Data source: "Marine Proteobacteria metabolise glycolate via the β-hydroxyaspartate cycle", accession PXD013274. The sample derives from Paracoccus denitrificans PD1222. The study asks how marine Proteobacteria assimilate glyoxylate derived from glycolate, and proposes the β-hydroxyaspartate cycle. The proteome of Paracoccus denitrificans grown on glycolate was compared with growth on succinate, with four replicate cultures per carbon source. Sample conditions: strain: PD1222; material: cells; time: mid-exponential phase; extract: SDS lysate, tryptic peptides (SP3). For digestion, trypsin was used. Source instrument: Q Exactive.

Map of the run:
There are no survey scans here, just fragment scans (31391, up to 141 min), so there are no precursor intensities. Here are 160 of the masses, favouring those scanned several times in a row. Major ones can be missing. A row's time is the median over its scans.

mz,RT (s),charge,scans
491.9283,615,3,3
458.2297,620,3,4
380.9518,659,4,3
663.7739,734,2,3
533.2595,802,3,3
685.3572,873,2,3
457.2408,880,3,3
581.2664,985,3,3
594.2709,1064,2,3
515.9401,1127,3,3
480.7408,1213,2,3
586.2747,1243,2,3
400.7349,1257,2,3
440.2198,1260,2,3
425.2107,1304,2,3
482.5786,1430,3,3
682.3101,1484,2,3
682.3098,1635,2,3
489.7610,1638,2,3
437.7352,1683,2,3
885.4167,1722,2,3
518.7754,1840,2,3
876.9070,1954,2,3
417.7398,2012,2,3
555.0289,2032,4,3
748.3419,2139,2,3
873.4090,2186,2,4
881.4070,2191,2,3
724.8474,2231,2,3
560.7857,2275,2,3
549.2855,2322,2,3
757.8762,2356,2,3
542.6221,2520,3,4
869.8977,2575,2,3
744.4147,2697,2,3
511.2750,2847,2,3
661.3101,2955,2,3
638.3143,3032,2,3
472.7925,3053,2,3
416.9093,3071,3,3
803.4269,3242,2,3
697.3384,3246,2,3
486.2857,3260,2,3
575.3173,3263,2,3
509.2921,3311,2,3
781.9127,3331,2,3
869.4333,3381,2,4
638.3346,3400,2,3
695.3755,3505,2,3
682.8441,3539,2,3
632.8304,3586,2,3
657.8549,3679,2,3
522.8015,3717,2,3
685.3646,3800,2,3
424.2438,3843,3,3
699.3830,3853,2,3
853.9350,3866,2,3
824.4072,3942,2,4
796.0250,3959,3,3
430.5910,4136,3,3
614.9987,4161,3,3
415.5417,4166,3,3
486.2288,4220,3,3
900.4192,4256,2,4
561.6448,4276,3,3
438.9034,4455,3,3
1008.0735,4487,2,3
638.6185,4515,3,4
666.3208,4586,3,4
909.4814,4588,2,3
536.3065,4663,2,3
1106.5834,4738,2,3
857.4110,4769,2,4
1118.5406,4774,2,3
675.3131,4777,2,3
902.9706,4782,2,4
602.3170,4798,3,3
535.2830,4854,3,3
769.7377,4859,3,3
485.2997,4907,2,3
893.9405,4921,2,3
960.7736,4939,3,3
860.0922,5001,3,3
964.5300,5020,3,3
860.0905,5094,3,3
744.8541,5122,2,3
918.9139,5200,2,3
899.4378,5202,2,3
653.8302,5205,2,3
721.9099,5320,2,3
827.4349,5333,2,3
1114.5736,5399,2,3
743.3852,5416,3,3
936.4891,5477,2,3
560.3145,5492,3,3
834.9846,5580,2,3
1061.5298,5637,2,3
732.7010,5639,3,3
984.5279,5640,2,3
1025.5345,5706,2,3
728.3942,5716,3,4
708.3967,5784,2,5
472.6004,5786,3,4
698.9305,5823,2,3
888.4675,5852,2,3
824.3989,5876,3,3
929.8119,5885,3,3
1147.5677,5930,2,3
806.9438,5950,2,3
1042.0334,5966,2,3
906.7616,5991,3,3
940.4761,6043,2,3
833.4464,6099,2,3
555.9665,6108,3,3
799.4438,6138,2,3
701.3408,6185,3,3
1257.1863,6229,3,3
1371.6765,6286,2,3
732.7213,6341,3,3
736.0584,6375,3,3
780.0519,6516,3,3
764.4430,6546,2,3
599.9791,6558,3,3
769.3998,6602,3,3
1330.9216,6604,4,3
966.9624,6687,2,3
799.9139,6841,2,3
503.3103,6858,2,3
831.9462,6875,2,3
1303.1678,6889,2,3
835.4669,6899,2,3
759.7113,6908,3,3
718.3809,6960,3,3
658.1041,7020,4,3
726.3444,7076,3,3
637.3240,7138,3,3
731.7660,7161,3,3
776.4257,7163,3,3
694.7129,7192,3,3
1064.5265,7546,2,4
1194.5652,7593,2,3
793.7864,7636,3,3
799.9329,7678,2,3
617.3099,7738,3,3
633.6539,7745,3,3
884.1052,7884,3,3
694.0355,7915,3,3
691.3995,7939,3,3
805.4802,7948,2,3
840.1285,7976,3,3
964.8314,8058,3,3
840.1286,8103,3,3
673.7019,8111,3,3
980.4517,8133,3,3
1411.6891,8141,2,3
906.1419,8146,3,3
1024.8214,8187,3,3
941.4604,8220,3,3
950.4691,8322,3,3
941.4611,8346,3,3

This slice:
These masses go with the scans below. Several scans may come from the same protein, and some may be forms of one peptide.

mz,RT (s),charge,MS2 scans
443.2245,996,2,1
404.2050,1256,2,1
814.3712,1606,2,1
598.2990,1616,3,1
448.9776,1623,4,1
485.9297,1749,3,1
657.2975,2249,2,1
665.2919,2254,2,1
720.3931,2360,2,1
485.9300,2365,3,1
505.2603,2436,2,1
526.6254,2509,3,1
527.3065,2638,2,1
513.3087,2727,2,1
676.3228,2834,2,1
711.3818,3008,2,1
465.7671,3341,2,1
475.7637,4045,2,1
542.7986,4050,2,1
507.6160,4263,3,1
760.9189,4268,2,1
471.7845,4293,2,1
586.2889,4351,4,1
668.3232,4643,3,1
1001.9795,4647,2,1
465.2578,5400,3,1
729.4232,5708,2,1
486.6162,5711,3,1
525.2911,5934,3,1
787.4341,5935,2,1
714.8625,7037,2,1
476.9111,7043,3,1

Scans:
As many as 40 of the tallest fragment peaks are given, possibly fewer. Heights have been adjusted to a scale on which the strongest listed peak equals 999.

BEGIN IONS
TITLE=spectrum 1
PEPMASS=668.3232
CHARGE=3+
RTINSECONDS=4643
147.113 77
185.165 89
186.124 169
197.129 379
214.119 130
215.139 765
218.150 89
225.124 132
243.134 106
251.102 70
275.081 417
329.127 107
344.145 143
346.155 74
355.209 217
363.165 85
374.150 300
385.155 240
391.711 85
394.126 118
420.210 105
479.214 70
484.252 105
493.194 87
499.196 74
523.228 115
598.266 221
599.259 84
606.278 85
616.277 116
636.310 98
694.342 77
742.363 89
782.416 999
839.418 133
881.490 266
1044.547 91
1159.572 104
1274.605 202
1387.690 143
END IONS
Possible sequences: {"EIC(cam)NVLDDYVIGQEHAK": 0.99}
Source protein: ATP-dependent Clp protease ATP-binding subunit ClpX (clpX, A1B1H7)
Peak identities:
mz,ion
147.113,y1+
186.124,internal NV-CO
214.119,internal NV
215.139,a2+
218.150,y2+
225.124,b2-H2O+
243.134,b2+
275.081,internal C(cam)N
344.145,internal LDD
355.209,y3+
374.150,internal C(cam)NV
385.155,b3-H2O+
391.711,y7++
394.126,internal DDY
484.252,y4+
493.194,internal DDYV
499.196,b4-H2O+
598.266,b5-H2O+
616.277,b5+
694.342,y12++
782.416,y7+
881.490,y8+
1044.547,y9+
1159.572,y10+
1274.605,y11+
1387.690,y12+

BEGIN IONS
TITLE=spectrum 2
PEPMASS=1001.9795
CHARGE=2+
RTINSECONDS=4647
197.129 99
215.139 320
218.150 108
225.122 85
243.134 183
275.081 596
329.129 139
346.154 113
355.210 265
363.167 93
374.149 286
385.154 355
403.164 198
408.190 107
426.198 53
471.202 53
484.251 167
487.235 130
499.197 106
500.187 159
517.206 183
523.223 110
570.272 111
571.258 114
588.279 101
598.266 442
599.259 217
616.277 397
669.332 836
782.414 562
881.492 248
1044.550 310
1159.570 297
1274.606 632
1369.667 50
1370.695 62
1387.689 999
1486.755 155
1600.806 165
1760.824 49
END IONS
Same neutral mass as scan 1, in a different charge state and at about the same time. The peaks in common include scan 1's y3+, y4+, y7+, y8+, y9+, y10+, y11+ and y12+.
Possible sequences: {"EIC(cam)NVLDDYVIGQEHAK": 0.99}
Source protein: ATP-dependent Clp protease ATP-binding subunit ClpX (clpX, A1B1H7)
Peak identities:
mz,ion
215.139,a2+
218.150,y2+
225.122,b2-H2O+
243.134,b2+
275.081,internal C(cam)N
355.210,y3+
374.149,internal C(cam)NV
385.154,b3-H2O+
403.164,b3+
484.251,y4+
487.235,internal IC(cam)NV
499.197,b4-H2O+
500.187,b4-NH3+
517.206,b4+
588.279,a5+
598.266,b5-H2O+
616.277,b5+
669.332,y6+
782.414,y7+
881.492,y8+
1044.550,y9+
1159.570,y10+
1274.606,y11+
1369.667,y12-H2O+
1387.689,y12+
1486.755,y13+
1600.806,y14+
1760.824,y15+

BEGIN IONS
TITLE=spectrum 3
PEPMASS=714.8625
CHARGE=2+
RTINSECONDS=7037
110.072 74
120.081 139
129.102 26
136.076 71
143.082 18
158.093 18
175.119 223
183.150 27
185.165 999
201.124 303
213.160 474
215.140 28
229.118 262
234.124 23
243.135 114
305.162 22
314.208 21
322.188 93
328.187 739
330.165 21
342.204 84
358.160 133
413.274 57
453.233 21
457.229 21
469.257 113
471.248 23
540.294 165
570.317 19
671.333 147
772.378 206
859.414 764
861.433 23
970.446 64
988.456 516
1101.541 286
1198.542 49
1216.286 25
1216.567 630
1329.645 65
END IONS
Possible sequences: {"VLDLESTMAFFR": 0.99}
Source protein: Glyoxalase/bleomycin resistance protein/dioxygenase (Pden_0935, A1B0K2)
Peak identities:
mz,ion
120.081,immonium F
158.093,y1-NH3+
175.119,y1+
185.165,a2+
201.124,internal LD-CO
213.160,b2+
215.140,internal LE-CO
229.118,internal LD
243.135,internal LE
305.162,y2-NH3+
322.188,y2+
328.187,b3+
330.165,internal LES
342.204,internal LDL
358.160,internal DLE
469.257,y3+
471.248,internal LDLE
540.294,y4+
570.317,b5+
671.333,y5+
772.378,y6+
859.414,y7+
970.446,y8-H2O+
988.456,y8+
1101.541,y9+
1216.567,y10+
1329.645,y11+

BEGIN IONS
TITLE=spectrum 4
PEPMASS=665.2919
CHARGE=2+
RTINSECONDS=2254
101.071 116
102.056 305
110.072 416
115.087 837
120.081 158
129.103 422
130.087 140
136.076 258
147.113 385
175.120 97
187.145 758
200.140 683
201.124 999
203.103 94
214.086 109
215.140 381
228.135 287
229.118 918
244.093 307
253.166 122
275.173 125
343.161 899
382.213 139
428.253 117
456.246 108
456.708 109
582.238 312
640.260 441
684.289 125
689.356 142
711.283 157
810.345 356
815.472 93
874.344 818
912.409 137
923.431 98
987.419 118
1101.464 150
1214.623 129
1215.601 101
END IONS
Possible sequences: {"VENIYEM(ox)C(cam)QK": 0.99}
Source protein: Glyoxalase/bleomycin resistance protein/dioxygenase (Pden_0935, A1B0K2)
Peak identities:
mz,ion
101.071,immonium Q
102.056,immonium E
129.103,y1-H2O+
130.087,y1-NH3+
136.076,immonium Y
147.113,y1+
200.140,internal NI-CO
201.124,a2+
228.135,internal NI
229.118,b2+
244.093,internal EN
275.173,y2+
343.161,b3+
428.253,a4+
456.246,b4+
582.238,y4+
711.283,y5+
810.345,y6-CH4SO+
874.344,y6+
923.431,y7-CH4SO+
987.419,y7+
1101.464,y8+

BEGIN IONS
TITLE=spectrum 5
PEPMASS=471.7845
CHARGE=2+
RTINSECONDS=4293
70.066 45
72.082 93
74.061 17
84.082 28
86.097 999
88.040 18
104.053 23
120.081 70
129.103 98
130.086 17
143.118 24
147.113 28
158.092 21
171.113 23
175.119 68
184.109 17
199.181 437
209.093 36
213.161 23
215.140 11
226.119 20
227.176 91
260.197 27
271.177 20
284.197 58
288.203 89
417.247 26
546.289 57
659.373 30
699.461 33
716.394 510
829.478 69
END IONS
Possible sequences: {"LLGLEEIR": 0.99}
Source protein: Glyoxalase/bleomycin resistance protein/dioxygenase (Pden_0935, A1B0K2)
Peak identities:
mz,ion
86.097,immonium L/I
143.118,internal LG-CO
158.092,y1-NH3+
171.113,internal LG
175.119,y1+
199.181,a2+
227.176,b2+
271.177,y2-NH3+
284.197,b3+
288.203,y2+
417.247,y3+
546.289,y4+
659.373,y5+
716.394,y6+
829.478,y7+

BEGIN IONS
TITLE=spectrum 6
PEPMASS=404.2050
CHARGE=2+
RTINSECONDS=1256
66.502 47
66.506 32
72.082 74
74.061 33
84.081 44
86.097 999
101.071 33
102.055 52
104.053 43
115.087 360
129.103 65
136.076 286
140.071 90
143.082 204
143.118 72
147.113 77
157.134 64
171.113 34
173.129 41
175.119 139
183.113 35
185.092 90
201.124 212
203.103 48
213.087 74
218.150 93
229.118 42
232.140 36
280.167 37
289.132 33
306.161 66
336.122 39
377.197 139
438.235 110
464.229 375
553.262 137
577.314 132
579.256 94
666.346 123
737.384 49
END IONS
Possible sequences: {"ETLSAMR": 0.95}
Source protein: Elongation factor 4 (lepA, A1BAD7)
Peak identities:
mz,ion
74.061,immonium T
86.097,immonium L/I
102.055,a1+
104.053,immonium M
173.129,internal LS-CO
175.119,y1+
183.113,internal LS-H2O
201.124,internal LS
203.103,a2+
213.087,b2-H2O+
289.132,y2-NH3+
306.161,y2+
377.197,y3+
464.229,y4+
577.314,y5+
Probably mixed in: AALDGYAK (2+, m/z 404.71): b2+ 143.082, y1+ 147.113, y2+ 218.150, y4+ 438.235, y5+ 553.262, y6+ 666.346, y7+ 737.384

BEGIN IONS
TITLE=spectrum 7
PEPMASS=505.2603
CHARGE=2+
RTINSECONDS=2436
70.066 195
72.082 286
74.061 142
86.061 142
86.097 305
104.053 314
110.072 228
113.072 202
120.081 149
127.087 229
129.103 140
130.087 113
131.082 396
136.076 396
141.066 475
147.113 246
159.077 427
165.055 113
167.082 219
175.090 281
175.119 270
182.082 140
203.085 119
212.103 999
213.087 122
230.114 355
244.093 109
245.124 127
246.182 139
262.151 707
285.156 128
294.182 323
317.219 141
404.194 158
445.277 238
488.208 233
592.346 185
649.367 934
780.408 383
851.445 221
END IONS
Possible sequences: {"GTAMGFGAAVK": 0.99}
Source protein: ATP-dependent Clp protease ATP-binding subunit ClpX (clpX, A1B1H7)
Peak identities:
mz,ion
72.082,immonium V
74.061,immonium T
104.053,immonium M
120.081,immonium F
129.103,y1-H2O+
130.087,y1-NH3+
131.082,a2+
141.066,b2-H2O+
147.113,y1+
159.077,b2+
175.090,internal AM-CO
203.085,internal AM
212.103,b3-H2O+
230.114,b3+
246.182,y2+
317.219,y3+
445.277,y5+
592.346,y6+
649.367,y7+
780.408,y8+
851.445,y9+

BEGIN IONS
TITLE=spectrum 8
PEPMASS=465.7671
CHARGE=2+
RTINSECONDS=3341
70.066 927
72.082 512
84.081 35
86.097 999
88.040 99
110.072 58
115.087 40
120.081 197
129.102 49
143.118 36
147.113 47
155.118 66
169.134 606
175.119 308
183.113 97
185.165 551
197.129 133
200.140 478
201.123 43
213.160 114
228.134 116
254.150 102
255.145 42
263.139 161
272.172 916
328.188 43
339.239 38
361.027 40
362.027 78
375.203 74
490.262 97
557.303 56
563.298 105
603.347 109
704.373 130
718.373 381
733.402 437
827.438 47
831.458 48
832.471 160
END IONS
Possible sequences: {"VIDLSLDR": 0.99}
Source protein: Dihydrofolate synthase/folylpolyglutamate synthase (Pden_1988, A1B3I6)
Peak identities:
mz,ion
72.082,immonium V
86.097,immonium L/I
88.040,immonium D
175.119,y1+
185.165,a2+
213.160,b2+
328.188,b3+
490.262,y4+
603.347,y5+
718.373,y6+
831.458,y7+

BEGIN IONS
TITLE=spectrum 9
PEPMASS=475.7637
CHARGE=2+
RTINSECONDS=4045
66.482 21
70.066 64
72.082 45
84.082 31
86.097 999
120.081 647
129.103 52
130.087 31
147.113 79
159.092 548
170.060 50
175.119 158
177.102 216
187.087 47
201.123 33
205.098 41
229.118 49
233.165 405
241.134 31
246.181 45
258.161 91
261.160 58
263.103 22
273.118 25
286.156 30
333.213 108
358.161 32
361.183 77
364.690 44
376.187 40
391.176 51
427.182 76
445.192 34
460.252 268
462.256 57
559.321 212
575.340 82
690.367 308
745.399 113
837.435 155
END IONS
Possible sequences: {"LFDLESVK": 0.99}
Source protein: ATP-dependent Clp protease ATP-binding subunit ClpX (clpX, A1B1H7)
Peak identities:
mz,ion
72.082,immonium V
84.082,immonium K-NH3
86.097,immonium L/I
120.081,immonium F
129.103,y1-H2O+
130.087,y1-NH3+
147.113,y1+
201.123,internal DL-CO
229.118,internal DL
233.165,a2+
246.181,y2+
261.160,b2+
263.103,internal FD
333.213,y3+
358.161,internal DLE
376.187,b3+
445.192,internal DLES
462.256,y4+
575.340,y5+
690.367,y6+
837.435,y7+
Probably mixed in: GFWVVADR (2+, m/z 475.25): y1+ 175.119, b2+ 205.098, y3+ 361.183, b3+ 391.176, y4+ 460.252, y5+ 559.321, y6+ 745.399

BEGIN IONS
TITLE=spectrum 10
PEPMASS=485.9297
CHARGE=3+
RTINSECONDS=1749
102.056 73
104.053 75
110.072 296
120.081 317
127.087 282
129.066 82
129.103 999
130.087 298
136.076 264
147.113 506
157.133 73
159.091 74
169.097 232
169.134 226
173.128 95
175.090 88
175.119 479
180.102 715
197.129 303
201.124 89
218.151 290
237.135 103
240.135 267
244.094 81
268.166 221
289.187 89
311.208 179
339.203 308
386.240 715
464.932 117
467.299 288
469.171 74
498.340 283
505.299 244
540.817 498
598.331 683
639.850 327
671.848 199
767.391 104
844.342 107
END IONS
Possible sequences: {"LM(ox)DAGVTINRPPR": 0.90}
Source protein: Glyoxalase/bleomycin resistance protein/dioxygenase (Pden_0935, A1B0K2)
Peak identities:
mz,ion
104.053,immonium M
175.119,y1+
197.129,b2-CH4SO+
244.094,internal DAG
505.299,y9++
540.817,y10++
598.331,y11++
639.850,y12-CH4SO++
671.848,y12++

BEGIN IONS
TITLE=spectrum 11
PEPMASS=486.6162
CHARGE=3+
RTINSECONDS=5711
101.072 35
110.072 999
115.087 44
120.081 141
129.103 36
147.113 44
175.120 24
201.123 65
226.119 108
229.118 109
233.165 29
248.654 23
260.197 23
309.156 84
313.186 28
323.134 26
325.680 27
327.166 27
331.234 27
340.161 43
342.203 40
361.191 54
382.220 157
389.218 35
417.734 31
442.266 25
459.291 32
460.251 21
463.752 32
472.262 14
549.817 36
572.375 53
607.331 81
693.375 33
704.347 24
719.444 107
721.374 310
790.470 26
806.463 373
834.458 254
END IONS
Possible sequences: {"VEIPQTAFIQALK": 0.99}
Source protein: Elongation factor 4 (lepA, A1BAD7)
Peak identities:
mz,ion
101.072,immonium Q
120.081,immonium F
129.103,y1-H2O+
147.113,y1+
201.123,a2+
229.118,b2+
260.197,y2+
309.156,internal PQT-H2O
313.186,internal IQA
327.166,internal PQT
331.234,y3+
342.203,b3+
389.218,internal FIQ
442.266,y4-NH3+
459.291,y4+
549.817,y10-H2O++
572.375,y5+
719.444,y6+

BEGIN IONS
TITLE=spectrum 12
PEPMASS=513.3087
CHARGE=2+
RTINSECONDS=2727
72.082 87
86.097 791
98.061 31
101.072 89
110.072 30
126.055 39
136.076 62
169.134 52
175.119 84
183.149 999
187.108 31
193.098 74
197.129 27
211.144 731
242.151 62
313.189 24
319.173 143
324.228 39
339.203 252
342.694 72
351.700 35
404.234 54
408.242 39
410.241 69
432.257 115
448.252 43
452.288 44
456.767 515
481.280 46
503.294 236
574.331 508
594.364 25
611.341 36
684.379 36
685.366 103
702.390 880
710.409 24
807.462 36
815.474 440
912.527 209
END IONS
Possible sequences: {"IPIQAAIGSR": 0.99}
Source protein: Elongation factor 4 (lepA, A1BAD7)
Peak identities:
mz,ion
86.097,immonium L/I
101.072,immonium Q
175.119,y1+
183.149,a2+
211.144,b2+
242.151,internal IQ
313.189,internal IQA
319.173,y3+
324.228,b3+
339.203,internal PIQ
342.694,y7-H2O++
351.700,y7++
408.242,y8++
410.241,internal PIQA
432.257,y4+
448.252,y9-NH3++
452.288,b4+
456.767,y9++
481.280,internal PIQAA
503.294,y5+
574.331,y6+
594.364,b6+
684.379,y7-H2O+
685.366,y7-NH3+
702.390,y7+
815.474,y8+
912.527,y9+

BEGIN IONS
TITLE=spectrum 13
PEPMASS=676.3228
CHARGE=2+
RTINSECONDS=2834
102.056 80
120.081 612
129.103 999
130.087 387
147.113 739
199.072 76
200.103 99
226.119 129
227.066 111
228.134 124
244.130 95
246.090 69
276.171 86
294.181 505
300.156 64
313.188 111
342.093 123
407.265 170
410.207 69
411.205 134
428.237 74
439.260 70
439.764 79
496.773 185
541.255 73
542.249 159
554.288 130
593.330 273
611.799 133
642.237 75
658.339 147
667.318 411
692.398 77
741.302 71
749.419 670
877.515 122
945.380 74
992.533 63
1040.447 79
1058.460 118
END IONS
Possible sequences: {"EDDDKGVGELFK": 0.99}
Source protein: ATP-dependent Clp protease ATP-binding subunit ClpX (clpX, A1B1H7)
Peak identities:
mz,ion
102.056,a1+
120.081,immonium F
129.103,y1-H2O+
130.087,y1-NH3+
147.113,y1+
227.066,b2-H2O+
244.130,internal DK
276.171,y2-H2O+
294.181,y2+
300.156,internal GEL
342.093,b3-H2O+
407.265,y3+
439.260,y8++
496.773,y9++
554.288,y10++
593.330,y5+
611.799,y11++
642.237,b6-H2O+
667.318,prec-H2O++
692.398,y6+
741.302,b7-H2O+
749.419,y7+
877.515,y8+
945.380,b9+
992.533,y9+
1040.447,b10-H2O+
1058.460,b10+

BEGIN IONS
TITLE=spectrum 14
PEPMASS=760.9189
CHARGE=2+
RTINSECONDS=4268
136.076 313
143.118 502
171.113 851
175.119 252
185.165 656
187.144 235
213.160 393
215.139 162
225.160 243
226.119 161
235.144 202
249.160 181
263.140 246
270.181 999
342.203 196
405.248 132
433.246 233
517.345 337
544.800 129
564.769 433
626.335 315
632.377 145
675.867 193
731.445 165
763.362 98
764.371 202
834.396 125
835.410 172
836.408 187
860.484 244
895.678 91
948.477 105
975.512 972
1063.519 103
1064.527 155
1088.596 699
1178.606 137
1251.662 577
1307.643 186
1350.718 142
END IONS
Possible sequences: {"GIVYIDEVDKITR": 0.99}
Source protein: ATP-dependent Clp protease ATP-binding subunit ClpX (clpX, A1B1H7)
Peak identities:
mz,ion
136.076,immonium Y
143.118,a2+
171.113,b2+
175.119,y1+
185.165,internal IV-CO
187.144,internal IT-CO
213.160,internal IV
215.139,internal IT
235.144,internal VY-CO
263.140,internal VY
270.181,b3+
405.248,a4+
433.246,b4+
517.345,y4+
544.800,y9++
626.335,y10++
632.377,y5+
675.867,y11++
731.445,y6+
860.484,y7+
975.512,y8+
1088.596,y9+
1251.662,y10+
1350.718,y11+

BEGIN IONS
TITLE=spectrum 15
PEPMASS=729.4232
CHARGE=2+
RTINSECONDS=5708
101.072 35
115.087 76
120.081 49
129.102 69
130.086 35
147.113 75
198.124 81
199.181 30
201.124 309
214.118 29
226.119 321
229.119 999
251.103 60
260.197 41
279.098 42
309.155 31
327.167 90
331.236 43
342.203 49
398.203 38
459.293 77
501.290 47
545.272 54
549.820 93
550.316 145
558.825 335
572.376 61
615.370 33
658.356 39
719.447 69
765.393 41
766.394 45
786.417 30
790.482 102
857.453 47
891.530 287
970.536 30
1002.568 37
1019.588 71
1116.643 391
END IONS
Same neutral mass as scan 11, at another charge and at about the same time. Recurring here: that scan's b2+, b3+, y1+, y2+, y3+, y4+, y5+ and y6+.
Possible sequences: {"VEIPQTAFIQALK": 0.99}
Source protein: Elongation factor 4 (lepA, A1BAD7)
Peak identities:
mz,ion
101.072,immonium Q
120.081,immonium F
129.102,y1-H2O+
130.086,y1-NH3+
147.113,y1+
198.124,internal PQ-CO
201.124,a2+
226.119,internal PQ
229.119,b2+
260.197,y2+
309.155,internal PQT-H2O
327.167,internal PQT
331.236,y3+
342.203,b3+
398.203,internal PQTA
459.293,y4+
501.290,y9-H2O++
545.272,internal PQTAF
549.820,y10-H2O++
550.316,y10-NH3++
558.825,y10++
572.376,y5+
615.370,y11++
658.356,internal PQTAFI
719.447,y6+
790.482,y7+
891.530,y8+
1002.568,y9-NH3+
1019.588,y9+
1116.643,y10+

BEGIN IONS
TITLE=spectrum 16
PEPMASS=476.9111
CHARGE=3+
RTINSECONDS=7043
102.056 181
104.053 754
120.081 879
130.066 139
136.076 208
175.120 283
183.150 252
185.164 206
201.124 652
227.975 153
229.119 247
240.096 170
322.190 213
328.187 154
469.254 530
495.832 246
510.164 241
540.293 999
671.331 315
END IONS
Same neutral mass as scan 3, at another charge and at about the same time. Recurring here: scan 3's b3+, y1+, y2+, y3+, y4+ and y5+.
Possible sequences: {"VLDLESTMAFFR": 0.99}
Source protein: Glyoxalase/bleomycin resistance protein/dioxygenase (Pden_0935, A1B0K2)
Peak identities:
mz,ion
102.056,immonium E
104.053,immonium M
120.081,immonium F
175.120,y1+
185.164,a2+
201.124,internal LD-CO
229.119,internal LD
322.190,y2+
328.187,b3+
469.254,y3+
540.293,y4+
671.331,y5+

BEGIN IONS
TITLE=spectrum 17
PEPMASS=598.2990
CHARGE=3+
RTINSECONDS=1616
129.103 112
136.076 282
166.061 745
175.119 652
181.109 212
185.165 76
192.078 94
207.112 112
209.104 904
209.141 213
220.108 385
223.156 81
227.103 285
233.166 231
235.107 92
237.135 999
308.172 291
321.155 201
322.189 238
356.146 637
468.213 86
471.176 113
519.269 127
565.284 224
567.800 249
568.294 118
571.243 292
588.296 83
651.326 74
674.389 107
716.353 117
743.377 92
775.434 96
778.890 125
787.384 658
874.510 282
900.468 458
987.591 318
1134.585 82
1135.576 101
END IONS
Possible sequences: {"VHAYTSPHLAQFHER": 0.99}
Source protein: Dihydrofolate synthase/folylpolyglutamate synthase (Pden_1988, A1B3I6)
Peak identities:
mz,ion
136.076,immonium Y
175.119,y1+
181.109,internal HA-CO
207.112,internal AY-CO
209.104,internal HA
209.141,a2+
235.107,internal AY
237.135,b2+
308.172,b3+
321.155,b6-H2O++
322.189,internal HLA
519.269,y8++
565.284,y14+++
567.800,y9++
588.296,y4+
716.353,y5+
743.377,y12++
778.890,y13++
787.384,y6+
900.468,y7+
1134.585,y9+

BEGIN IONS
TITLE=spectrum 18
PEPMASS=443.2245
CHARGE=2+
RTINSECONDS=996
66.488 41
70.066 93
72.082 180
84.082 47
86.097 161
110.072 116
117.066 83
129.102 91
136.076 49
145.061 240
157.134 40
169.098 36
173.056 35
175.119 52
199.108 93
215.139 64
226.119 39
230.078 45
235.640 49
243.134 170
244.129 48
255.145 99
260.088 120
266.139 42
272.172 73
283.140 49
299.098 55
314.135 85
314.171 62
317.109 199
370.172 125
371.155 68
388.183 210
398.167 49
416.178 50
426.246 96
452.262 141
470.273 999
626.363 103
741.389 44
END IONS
Possible sequences: {"SGDGVPTPR": 0.99}
Source protein: ATP-dependent Clp protease ATP-binding subunit ClpX (clpX, A1B1H7)
Peak identities:
mz,ion
70.066,immonium P
72.082,immonium V
117.066,a2+
145.061,b2+
173.056,internal GD
175.119,y1+
199.108,internal PT
230.078,internal GDG
235.640,y4++
255.145,y2-NH3+
260.088,b3+
272.172,y2+
299.098,b4-H2O+
317.109,b4+
388.183,a5+
398.167,b5-H2O+
416.178,b5+
452.262,y4-H2O+
470.273,y4+
626.363,y6+
741.389,y7+

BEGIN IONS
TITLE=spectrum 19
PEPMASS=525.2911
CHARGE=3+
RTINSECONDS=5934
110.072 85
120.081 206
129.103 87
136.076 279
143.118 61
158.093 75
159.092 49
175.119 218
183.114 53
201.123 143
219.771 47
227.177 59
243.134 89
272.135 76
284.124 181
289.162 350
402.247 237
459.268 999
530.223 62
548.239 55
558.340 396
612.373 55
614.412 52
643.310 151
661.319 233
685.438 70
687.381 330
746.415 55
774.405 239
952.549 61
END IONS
Possible sequences: {"IPADYTLLEVGLGGR": 0.99}
Source protein: Dihydrofolate synthase/folylpolyglutamate synthase (Pden_1988, A1B3I6)
Peak identities:
mz,ion
136.076,immonium Y
158.093,y1-NH3+
175.119,y1+
227.177,internal LL
243.134,internal LE
272.135,y3-NH3+
284.124,internal PAD
289.162,y3+
402.247,y4+
459.268,y5+
548.239,internal PADYT
558.340,y6+
643.310,b6-H2O+
661.319,b6+
687.381,y7+
746.415,a7+
774.405,b7+

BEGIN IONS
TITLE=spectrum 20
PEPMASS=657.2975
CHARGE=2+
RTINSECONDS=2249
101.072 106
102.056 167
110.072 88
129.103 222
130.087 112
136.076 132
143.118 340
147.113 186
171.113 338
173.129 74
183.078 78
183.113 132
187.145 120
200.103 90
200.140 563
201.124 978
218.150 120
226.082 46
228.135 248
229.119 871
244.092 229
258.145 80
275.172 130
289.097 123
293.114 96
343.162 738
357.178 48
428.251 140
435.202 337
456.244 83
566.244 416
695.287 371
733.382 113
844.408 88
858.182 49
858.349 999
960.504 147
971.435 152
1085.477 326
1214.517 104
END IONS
Relative to scan 4, the neutral mass is about 15.99 Da lighter. Shared peaks include that scan's b2+, b3+, b4+, y1+ and y2+. Shifted by that mass: scan 4's y4+ to 566.244, y5+ to 695.287, y6+ to 858.349, y7+ to 971.435, y8+ to 1085.477.
Possible sequences: {"VENIYEMC(cam)QK": 0.99}
Source protein: Glyoxalase/bleomycin resistance protein/dioxygenase (Pden_0935, A1B0K2)
Peak identities:
mz,ion
101.072,immonium Q
102.056,immonium E
129.103,y1-H2O+
130.087,y1-NH3+
136.076,immonium Y
147.113,y1+
200.140,internal NI-CO
201.124,a2+
226.082,internal EN-H2O
228.135,internal NI
229.119,b2+
244.092,internal EN
258.145,y2-NH3+
275.172,y2+
289.097,internal C(cam)Q
293.114,internal YE
343.162,b3+
357.178,internal ENI
428.251,a4+
435.202,y3+
456.244,b4+
566.244,y4+
695.287,y5+
858.349,y6+
971.435,y7+
1085.477,y8+
1214.517,y9+

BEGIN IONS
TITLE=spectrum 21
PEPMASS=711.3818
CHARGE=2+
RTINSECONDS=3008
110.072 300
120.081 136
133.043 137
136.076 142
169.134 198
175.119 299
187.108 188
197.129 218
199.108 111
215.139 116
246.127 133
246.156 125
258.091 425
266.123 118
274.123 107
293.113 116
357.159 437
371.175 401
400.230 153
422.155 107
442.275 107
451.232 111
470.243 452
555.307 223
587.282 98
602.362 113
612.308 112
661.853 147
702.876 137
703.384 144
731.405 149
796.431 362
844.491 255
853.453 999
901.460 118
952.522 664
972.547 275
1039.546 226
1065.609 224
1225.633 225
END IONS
Possible sequences: {"VPC(cam)IVGPQEPVAR": 0.99}
Source protein: Dihydrofolate synthase/folylpolyglutamate synthase (Pden_1988, A1B3I6)
Peak identities:
mz,ion
133.043,immonium C(cam)
169.134,a2+
175.119,y1+
197.129,b2+
246.127,internal C(cam)I-CO
246.156,y2+
258.091,internal PC(cam)
274.123,internal C(cam)I
357.159,b3+
371.175,internal PC(cam)I
442.275,y4+
470.243,b4+
661.853,y12++
702.876,prec-NH3++
796.431,y7+
853.453,y8+
952.522,y9+
1065.609,y10+
1225.633,y11+

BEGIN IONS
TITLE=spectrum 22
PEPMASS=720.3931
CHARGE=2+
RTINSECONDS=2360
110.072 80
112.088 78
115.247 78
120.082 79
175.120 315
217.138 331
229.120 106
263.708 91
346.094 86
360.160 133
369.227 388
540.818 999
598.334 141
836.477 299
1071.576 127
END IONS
Against scan 10, this peptide measures about 16.00 Da lighter. Shared peaks include that scan's y1+, y10++ and y11++.
Possible sequences: {"LMDAGVTINRPPR": 0.90}
Source protein: Glyoxalase/bleomycin resistance protein/dioxygenase (Pden_0935, A1B0K2)
Peak identities:
mz,ion
112.088,immonium R-NH3
175.120,y1+
217.138,a2+
360.160,b3+
369.227,y3+
540.818,y10++
598.334,y11++
836.477,y7-NH3+
1071.576,b10+

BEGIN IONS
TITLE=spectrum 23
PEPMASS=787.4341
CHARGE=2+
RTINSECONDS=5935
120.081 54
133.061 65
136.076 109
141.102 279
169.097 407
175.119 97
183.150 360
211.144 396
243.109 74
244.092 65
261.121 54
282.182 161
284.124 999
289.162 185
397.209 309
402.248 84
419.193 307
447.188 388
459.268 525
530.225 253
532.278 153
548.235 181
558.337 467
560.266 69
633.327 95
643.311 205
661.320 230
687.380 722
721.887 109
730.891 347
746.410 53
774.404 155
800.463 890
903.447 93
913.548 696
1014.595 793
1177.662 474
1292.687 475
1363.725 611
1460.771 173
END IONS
The same neutral mass as scan 19, in a different charge state and at about the same time. Recurring here: that scan's b6+, b7+, y1+, y3+, y4+, y5+, y6+ and y7+.
Possible sequences: {"IPADYTLLEVGLGGR": 0.99}
Source protein: Dihydrofolate synthase/folylpolyglutamate synthase (Pden_1988, A1B3I6)
Peak identities:
mz,ion
136.076,immonium Y
141.102,internal PA-CO
169.097,internal PA
175.119,y1+
183.150,a2+
211.144,b2+
282.182,b3+
284.124,internal PAD
289.162,y3+
397.209,b4+
402.248,y4+
447.188,internal PADY
459.268,y5+
548.235,internal PADYT
558.337,y6+
633.327,a6+
643.311,b6-H2O+
661.320,b6+
687.380,y7+
721.887,y14-H2O++
730.891,y14++
746.410,a7+
774.404,b7+
800.463,y8+
913.548,y9+
1014.595,y10+
1177.662,y11+
1292.687,y12+
1363.725,y13+
1460.771,y14+

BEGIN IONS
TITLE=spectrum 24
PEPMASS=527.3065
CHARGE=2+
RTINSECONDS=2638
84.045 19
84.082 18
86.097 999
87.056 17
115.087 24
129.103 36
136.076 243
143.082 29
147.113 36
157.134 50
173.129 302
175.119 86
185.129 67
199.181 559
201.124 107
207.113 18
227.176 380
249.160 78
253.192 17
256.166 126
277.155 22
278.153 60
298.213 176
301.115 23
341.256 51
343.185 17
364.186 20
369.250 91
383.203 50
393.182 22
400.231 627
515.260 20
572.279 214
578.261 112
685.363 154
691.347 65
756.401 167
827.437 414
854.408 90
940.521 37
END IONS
Possible sequences: {"ILAALGDPQR": 0.99}
Source protein: Dihydrofolate synthase/folylpolyglutamate synthase (Pden_1988, A1B3I6)
Peak identities:
mz,ion
84.045,immonium Q-NH3
86.097,immonium L/I
115.087,internal AA-CO
143.082,internal AA
157.134,internal LA-CO
175.119,y1+
185.129,internal LA
199.181,a2+
227.176,b2+
256.166,internal LAA
298.213,b3+
341.256,a4+
343.185,y6++
369.250,b4+
383.203,y3-NH3+
400.231,y3+
515.260,y4+
572.279,y5+
685.363,y6+
756.401,y7+
827.437,y8+
940.521,y9+
Probably mixed in: SLYIGQDMK (2+, m/z 527.77): y1+ 147.113, b2+ 201.124, y2+ 278.153, b3+ 364.186, y3+ 393.182, y5+ 578.261, y6+ 691.347, y7+ 854.408

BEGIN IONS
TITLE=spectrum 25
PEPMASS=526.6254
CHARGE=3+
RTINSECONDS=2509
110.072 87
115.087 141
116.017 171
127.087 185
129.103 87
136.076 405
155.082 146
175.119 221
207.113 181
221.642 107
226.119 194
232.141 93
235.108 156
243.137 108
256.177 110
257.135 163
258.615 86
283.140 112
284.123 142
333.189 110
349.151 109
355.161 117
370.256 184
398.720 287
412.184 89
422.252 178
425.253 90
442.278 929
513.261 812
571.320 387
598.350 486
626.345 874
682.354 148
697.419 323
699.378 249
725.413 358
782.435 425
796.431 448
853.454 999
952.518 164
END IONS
Compared with scan 21, the neutral mass is about 156.11 Da heavier. Shared peaks include that scan's y1+, y4+, y7+, y8+ and y9+. Shifted by that mass: scan 21's b3+ to 513.261 (b4+ here), b4+ to 626.345 (b5+ here).
Possible sequences: {"RVPC(cam)IVGPQEPVAR": 0.99}
Source protein: Dihydrofolate synthase/folylpolyglutamate synthase (Pden_1988, A1B3I6)
Peak identities:
mz,ion
127.087,internal GP-CO
155.082,internal GP
175.119,y1+
221.642,y4++
226.119,internal PQ
256.177,b2+
257.135,b4++
283.140,internal GPQ
355.161,internal PQE
398.720,y7++
412.184,internal GPQE
425.253,y4-NH3+
442.278,y4+
513.261,b4+
571.320,y5+
598.350,a5+
626.345,b5+
682.354,y6-NH3+
697.419,a6+
699.378,y6+
725.413,b6+
782.435,b7+
796.431,y7+
853.454,y8+
952.518,y9+

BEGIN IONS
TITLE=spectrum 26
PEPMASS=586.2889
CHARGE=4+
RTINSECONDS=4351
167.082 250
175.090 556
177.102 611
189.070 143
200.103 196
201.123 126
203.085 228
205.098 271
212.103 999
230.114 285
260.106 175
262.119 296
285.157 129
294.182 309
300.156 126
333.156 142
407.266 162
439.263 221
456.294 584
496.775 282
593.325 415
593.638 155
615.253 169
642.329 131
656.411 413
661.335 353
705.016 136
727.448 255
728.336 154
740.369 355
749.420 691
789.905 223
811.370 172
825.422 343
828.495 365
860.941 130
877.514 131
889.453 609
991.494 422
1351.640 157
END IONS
Compared with scan 13, the neutral mass is about 990.50 Da heavier. Shared peaks include scan 13's y2+, y3+, y5+, y7+, y8+, y8++ and y9++.
Possible sequences: {"GTAMGFGAAVKEDDDKGVGELFK": 0.99}
Source protein: ATP-dependent Clp protease ATP-binding subunit ClpX (clpX, A1B1H7)
Peak identities:
mz,ion
175.090,internal AM-CO
177.102,internal GF-CO
189.070,internal MG
200.103,internal GAA
203.085,internal AM
205.098,internal GF
212.103,b3-H2O+
230.114,b3+
260.106,internal AMG
262.119,internal GFG
294.182,y2+
300.156,internal GEL
333.156,internal GFGA
407.266,y3+
439.263,y8++
496.775,y9++
593.325,y5+
642.329,y18+++
661.335,y19+++
705.016,y20+++
740.369,y13++
749.420,y7+
789.905,y14++
825.422,y15++
860.941,y16++
877.514,y8+
889.453,y17++
1351.640,y12+

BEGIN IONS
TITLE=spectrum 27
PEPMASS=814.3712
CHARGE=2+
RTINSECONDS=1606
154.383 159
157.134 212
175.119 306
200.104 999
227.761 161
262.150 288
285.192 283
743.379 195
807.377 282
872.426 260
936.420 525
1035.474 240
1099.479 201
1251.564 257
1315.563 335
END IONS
Possible sequences: {"AGAIDTYEAQM(ox)AQSR": 0.90}
Source protein: 3-isopropylmalate dehydratase small subunit (leuD, A1B515)
Peak identities:
mz,ion
175.119,y1+
200.104,b3+
262.150,y2+
743.379,y7-CH4SO+
807.377,y7+
872.426,y8-CH4SO+
936.420,y8+
1099.479,y9+
1251.564,y11-CH4SO+
1315.563,y11+

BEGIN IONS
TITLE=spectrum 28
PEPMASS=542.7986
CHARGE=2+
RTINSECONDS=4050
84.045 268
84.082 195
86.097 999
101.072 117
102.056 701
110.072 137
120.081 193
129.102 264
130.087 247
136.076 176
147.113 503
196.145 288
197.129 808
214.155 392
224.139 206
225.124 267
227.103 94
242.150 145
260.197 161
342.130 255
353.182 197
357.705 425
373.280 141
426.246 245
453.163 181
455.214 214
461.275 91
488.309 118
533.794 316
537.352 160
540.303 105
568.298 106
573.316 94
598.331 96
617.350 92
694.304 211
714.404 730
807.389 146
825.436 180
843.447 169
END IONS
Possible sequences: {"QLEPEDLLK": 0.99}
Source protein: ATP-dependent Clp protease ATP-binding subunit ClpX (clpX, A1B1H7)
Peak identities:
mz,ion
84.045,immonium E-H2O
84.082,immonium K-NH3
86.097,immonium L/I
101.072,a1+
102.056,immonium E
129.102,y1-H2O+
130.087,y1-NH3+
147.113,y1+
214.155,a2+
224.139,b2-H2O+
225.124,b2-NH3+
227.103,internal EP
242.150,b2+
260.197,y2+
342.130,internal PED
353.182,b3-H2O+
357.705,y6++
373.280,y3+
455.214,internal PEDL
488.309,y4+
533.794,prec-H2O++
568.298,internal PEDLL
617.350,y5+
694.304,b6-H2O+
714.404,y6+
807.389,b7-H2O+
825.436,y7-H2O+
843.447,y7+

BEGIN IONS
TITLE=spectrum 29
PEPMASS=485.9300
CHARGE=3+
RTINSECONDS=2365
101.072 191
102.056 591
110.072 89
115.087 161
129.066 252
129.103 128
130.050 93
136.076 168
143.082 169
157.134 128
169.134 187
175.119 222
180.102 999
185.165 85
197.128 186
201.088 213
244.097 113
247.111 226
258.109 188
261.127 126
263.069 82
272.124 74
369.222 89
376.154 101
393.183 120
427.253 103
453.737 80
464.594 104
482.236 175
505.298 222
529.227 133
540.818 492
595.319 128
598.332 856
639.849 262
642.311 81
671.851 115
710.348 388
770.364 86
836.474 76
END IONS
Same precursor as scan 10, but 10 min later. Shared peaks include that scan's y1+, y9++, y10++, y11++ and y12++.
Possible sequences: {"LM(ox)DAGVTINRPPR": 0.99}
Source protein: Glyoxalase/bleomycin resistance protein/dioxygenase (Pden_0935, A1B0K2)
Peak identities:
mz,ion
175.119,y1+
197.128,b2-CH4SO+
261.127,b2+
369.222,y3+
376.154,b3+
427.253,y7++
464.594,prec-CH4SO+++
505.298,y9++
540.818,y10++
598.332,y11++
639.849,y12-CH4SO++
671.851,y12++
836.474,y7-NH3+

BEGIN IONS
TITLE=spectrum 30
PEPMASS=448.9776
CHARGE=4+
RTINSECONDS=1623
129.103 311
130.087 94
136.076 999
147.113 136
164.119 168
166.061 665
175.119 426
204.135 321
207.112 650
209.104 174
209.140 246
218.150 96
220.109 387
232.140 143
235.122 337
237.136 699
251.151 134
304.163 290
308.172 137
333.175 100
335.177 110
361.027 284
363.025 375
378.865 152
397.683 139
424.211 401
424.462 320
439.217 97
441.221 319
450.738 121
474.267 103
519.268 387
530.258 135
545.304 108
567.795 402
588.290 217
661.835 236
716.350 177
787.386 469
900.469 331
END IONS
The same neutral mass as scan 17, in a different charge state and at about the same time. The peaks in common include scan 17's b3+, y1+, y4+, y5+, y6+, y7+, y8++ and y9++.
Possible sequences: {"VHAYTSPHLAQFHER": 0.99}
Source protein: Dihydrofolate synthase/folylpolyglutamate synthase (Pden_1988, A1B3I6)
Peak identities:
mz,ion
136.076,immonium Y
175.119,y1+
209.104,internal HA
209.140,a2+
237.136,b2+
251.151,internal HL
304.163,y2+
308.172,b3+
378.865,y9+++
424.211,y14++++
424.462,y14++++ iso1
441.221,y3+
450.738,y7++
519.268,y8++
567.795,y9++
588.290,y4+
661.835,y11++
716.350,y5+
787.386,y6+
900.469,y7+

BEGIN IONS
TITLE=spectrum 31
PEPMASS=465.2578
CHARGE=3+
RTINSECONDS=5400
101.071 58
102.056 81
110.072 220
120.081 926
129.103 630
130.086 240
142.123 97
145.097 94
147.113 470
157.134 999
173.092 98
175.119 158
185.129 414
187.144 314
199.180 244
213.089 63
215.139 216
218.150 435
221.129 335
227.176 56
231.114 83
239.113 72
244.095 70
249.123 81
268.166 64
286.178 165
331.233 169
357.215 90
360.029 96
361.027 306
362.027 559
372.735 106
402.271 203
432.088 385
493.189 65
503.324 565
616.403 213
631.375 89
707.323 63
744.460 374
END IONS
Possible sequences: {"LTFTEDALTAIAK": 0.99}
Source protein: ATP-dependent Clp protease ATP-binding subunit ClpX (clpX, A1B1H7)
Peak identities:
mz,ion
102.056,immonium E
120.081,immonium F
129.103,y1-H2O+
130.086,y1-NH3+
147.113,y1+
187.144,a2+
215.139,b2+
218.150,y2+
268.166,internal ALT-H2O
286.178,internal ALT
331.233,y3+
357.215,internal ALTA
402.271,y4+
503.324,y5+
616.403,y6+
707.323,b6+

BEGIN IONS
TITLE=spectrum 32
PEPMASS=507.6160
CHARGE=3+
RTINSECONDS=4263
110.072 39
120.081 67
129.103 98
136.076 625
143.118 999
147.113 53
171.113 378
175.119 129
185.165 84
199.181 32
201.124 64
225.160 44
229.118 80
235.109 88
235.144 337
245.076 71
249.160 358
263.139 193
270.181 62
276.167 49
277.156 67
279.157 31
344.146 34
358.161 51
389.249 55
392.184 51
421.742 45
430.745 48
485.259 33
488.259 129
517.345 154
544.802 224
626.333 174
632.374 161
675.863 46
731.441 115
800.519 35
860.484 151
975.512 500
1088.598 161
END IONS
The same neutral mass as scan 14, at another charge and at about the same time. Shared peaks include scan 14's y5+, y6+, y7+, y8+, y9+, y9++, y10++ and y11++.
Possible sequences: {"GIVYIDEVDKITR": 0.99}
Source protein: ATP-dependent Clp protease ATP-binding subunit ClpX (clpX, A1B1H7)
Peak identities:
mz,ion
136.076,immonium Y
143.118,a2+
171.113,b2+
175.119,y1+
201.124,internal ID-CO
229.118,internal ID
235.144,internal VY-CO
245.076,internal DE
249.160,internal YI-CO
263.139,internal VY
270.181,b3+
276.167,y2+
277.156,internal YI
344.146,internal DEV
358.161,internal IDE
389.249,y3+
392.184,internal YID
421.742,y7-H2O++
430.745,y7++
488.259,y8++
517.345,y4+
544.802,y9++
626.333,y10++
632.374,y5+
675.863,y11++
731.441,y6+
860.484,y7+
975.512,y8+
1088.598,y9+

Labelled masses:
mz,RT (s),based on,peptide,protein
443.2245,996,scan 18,SGDGVPTPR,clpX
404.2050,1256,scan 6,ETLSAMR,lepA
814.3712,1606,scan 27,AGAIDTYEAQM(ox)AQSR,leuD
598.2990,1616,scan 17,VHAYTSPHLAQFHER,Dihydrofolate synthase/folylpolyglutamate synthase (A1B3I6)
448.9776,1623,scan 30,VHAYTSPHLAQFHER,Dihydrofolate synthase/folylpolyglutamate synthase (A1B3I6)
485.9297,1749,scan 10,LM(ox)DAGVTINRPPR,Glyoxalase/bleomycin resistance protein/dioxygenase (A1B0K2)
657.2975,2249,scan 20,VENIYEMC(cam)QK,Glyoxalase/bleomycin resistance protein/dioxygenase (A1B0K2)
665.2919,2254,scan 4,VENIYEM(ox)C(cam)QK,Glyoxalase/bleomycin resistance protein/dioxygenase (A1B0K2)
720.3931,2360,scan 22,LMDAGVTINRPPR,Glyoxalase/bleomycin resistance protein/dioxygenase (A1B0K2)
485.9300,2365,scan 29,LM(ox)DAGVTINRPPR,Glyoxalase/bleomycin resistance protein/dioxygenase (A1B0K2)
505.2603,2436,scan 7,GTAMGFGAAVK,clpX
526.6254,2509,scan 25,RVPC(cam)IVGPQEPVAR,Dihydrofolate synthase/folylpolyglutamate synthase (A1B3I6)
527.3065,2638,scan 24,ILAALGDPQR,Dihydrofolate synthase/folylpolyglutamate synthase (A1B3I6)
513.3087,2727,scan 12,IPIQAAIGSR,lepA
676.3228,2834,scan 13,EDDDKGVGELFK,clpX
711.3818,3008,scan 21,VPC(cam)IVGPQEPVAR,Dihydrofolate synthase/folylpolyglutamate synthase (A1B3I6)
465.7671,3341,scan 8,VIDLSLDR,Dihydrofolate synthase/folylpolyglutamate synthase (A1B3I6)
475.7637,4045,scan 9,LFDLESVK,clpX
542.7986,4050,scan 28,QLEPEDLLK,clpX
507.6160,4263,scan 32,GIVYIDEVDKITR,clpX
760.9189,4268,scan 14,GIVYIDEVDKITR,clpX
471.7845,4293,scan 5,LLGLEEIR,Glyoxalase/bleomycin resistance protein/dioxygenase (A1B0K2)
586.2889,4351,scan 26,GTAMGFGAAVKEDDDKGVGELFK,clpX
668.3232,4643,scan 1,EIC(cam)NVLDDYVIGQEHAK,clpX
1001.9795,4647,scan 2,EIC(cam)NVLDDYVIGQEHAK,clpX
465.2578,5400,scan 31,LTFTEDALTAIAK,clpX
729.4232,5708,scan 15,VEIPQTAFIQALK,lepA
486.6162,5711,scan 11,VEIPQTAFIQALK,lepA
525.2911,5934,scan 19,IPADYTLLEVGLGGR,Dihydrofolate synthase/folylpolyglutamate synthase (A1B3I6)
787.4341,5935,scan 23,IPADYTLLEVGLGGR,Dihydrofolate synthase/folylpolyglutamate synthase (A1B3I6)
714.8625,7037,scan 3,VLDLESTMAFFR,Glyoxalase/bleomycin resistance protein/dioxygenase (A1B0K2)
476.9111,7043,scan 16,VLDLESTMAFFR,Glyoxalase/bleomycin resistance protein/dioxygenase (A1B0K2)

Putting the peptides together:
- Scans 1, 2, 7, 9, 13, 14, 18, 26, 28, 31 and 32: 9 peptides of ATP-dependent Clp protease ATP-binding subunit ClpX (clpX, A1B1H7). These scans cover residues 59-84, 177-189, 262-293 and 336-356 of its 421 residues.
- Scans 3, 4, 5, 10, 16, 20, 22 and 29: 4 peptides of Glyoxalase/bleomycin resistance protein/dioxygenase (Pden_0935, A1B0K2). These scans cover residues 12-31 and 81-103 of its 142 residues.
- Scans 6, 11, 12 and 15: 3 peptides of Elongation factor 4 (lepA, A1BAD7). These scans cover residues 544-553, 558-564 and 599-611 of its 614 residues.
- Scans 8, 17, 19, 21, 23, 24, 25 and 30: 6 peptides of Dihydrofolate synthase/folylpolyglutamate synthase (Pden_1988, A1B3I6). These scans cover residues 18-25, 29-38, 70-84, 130-144 and 188-201 of its 422 residues.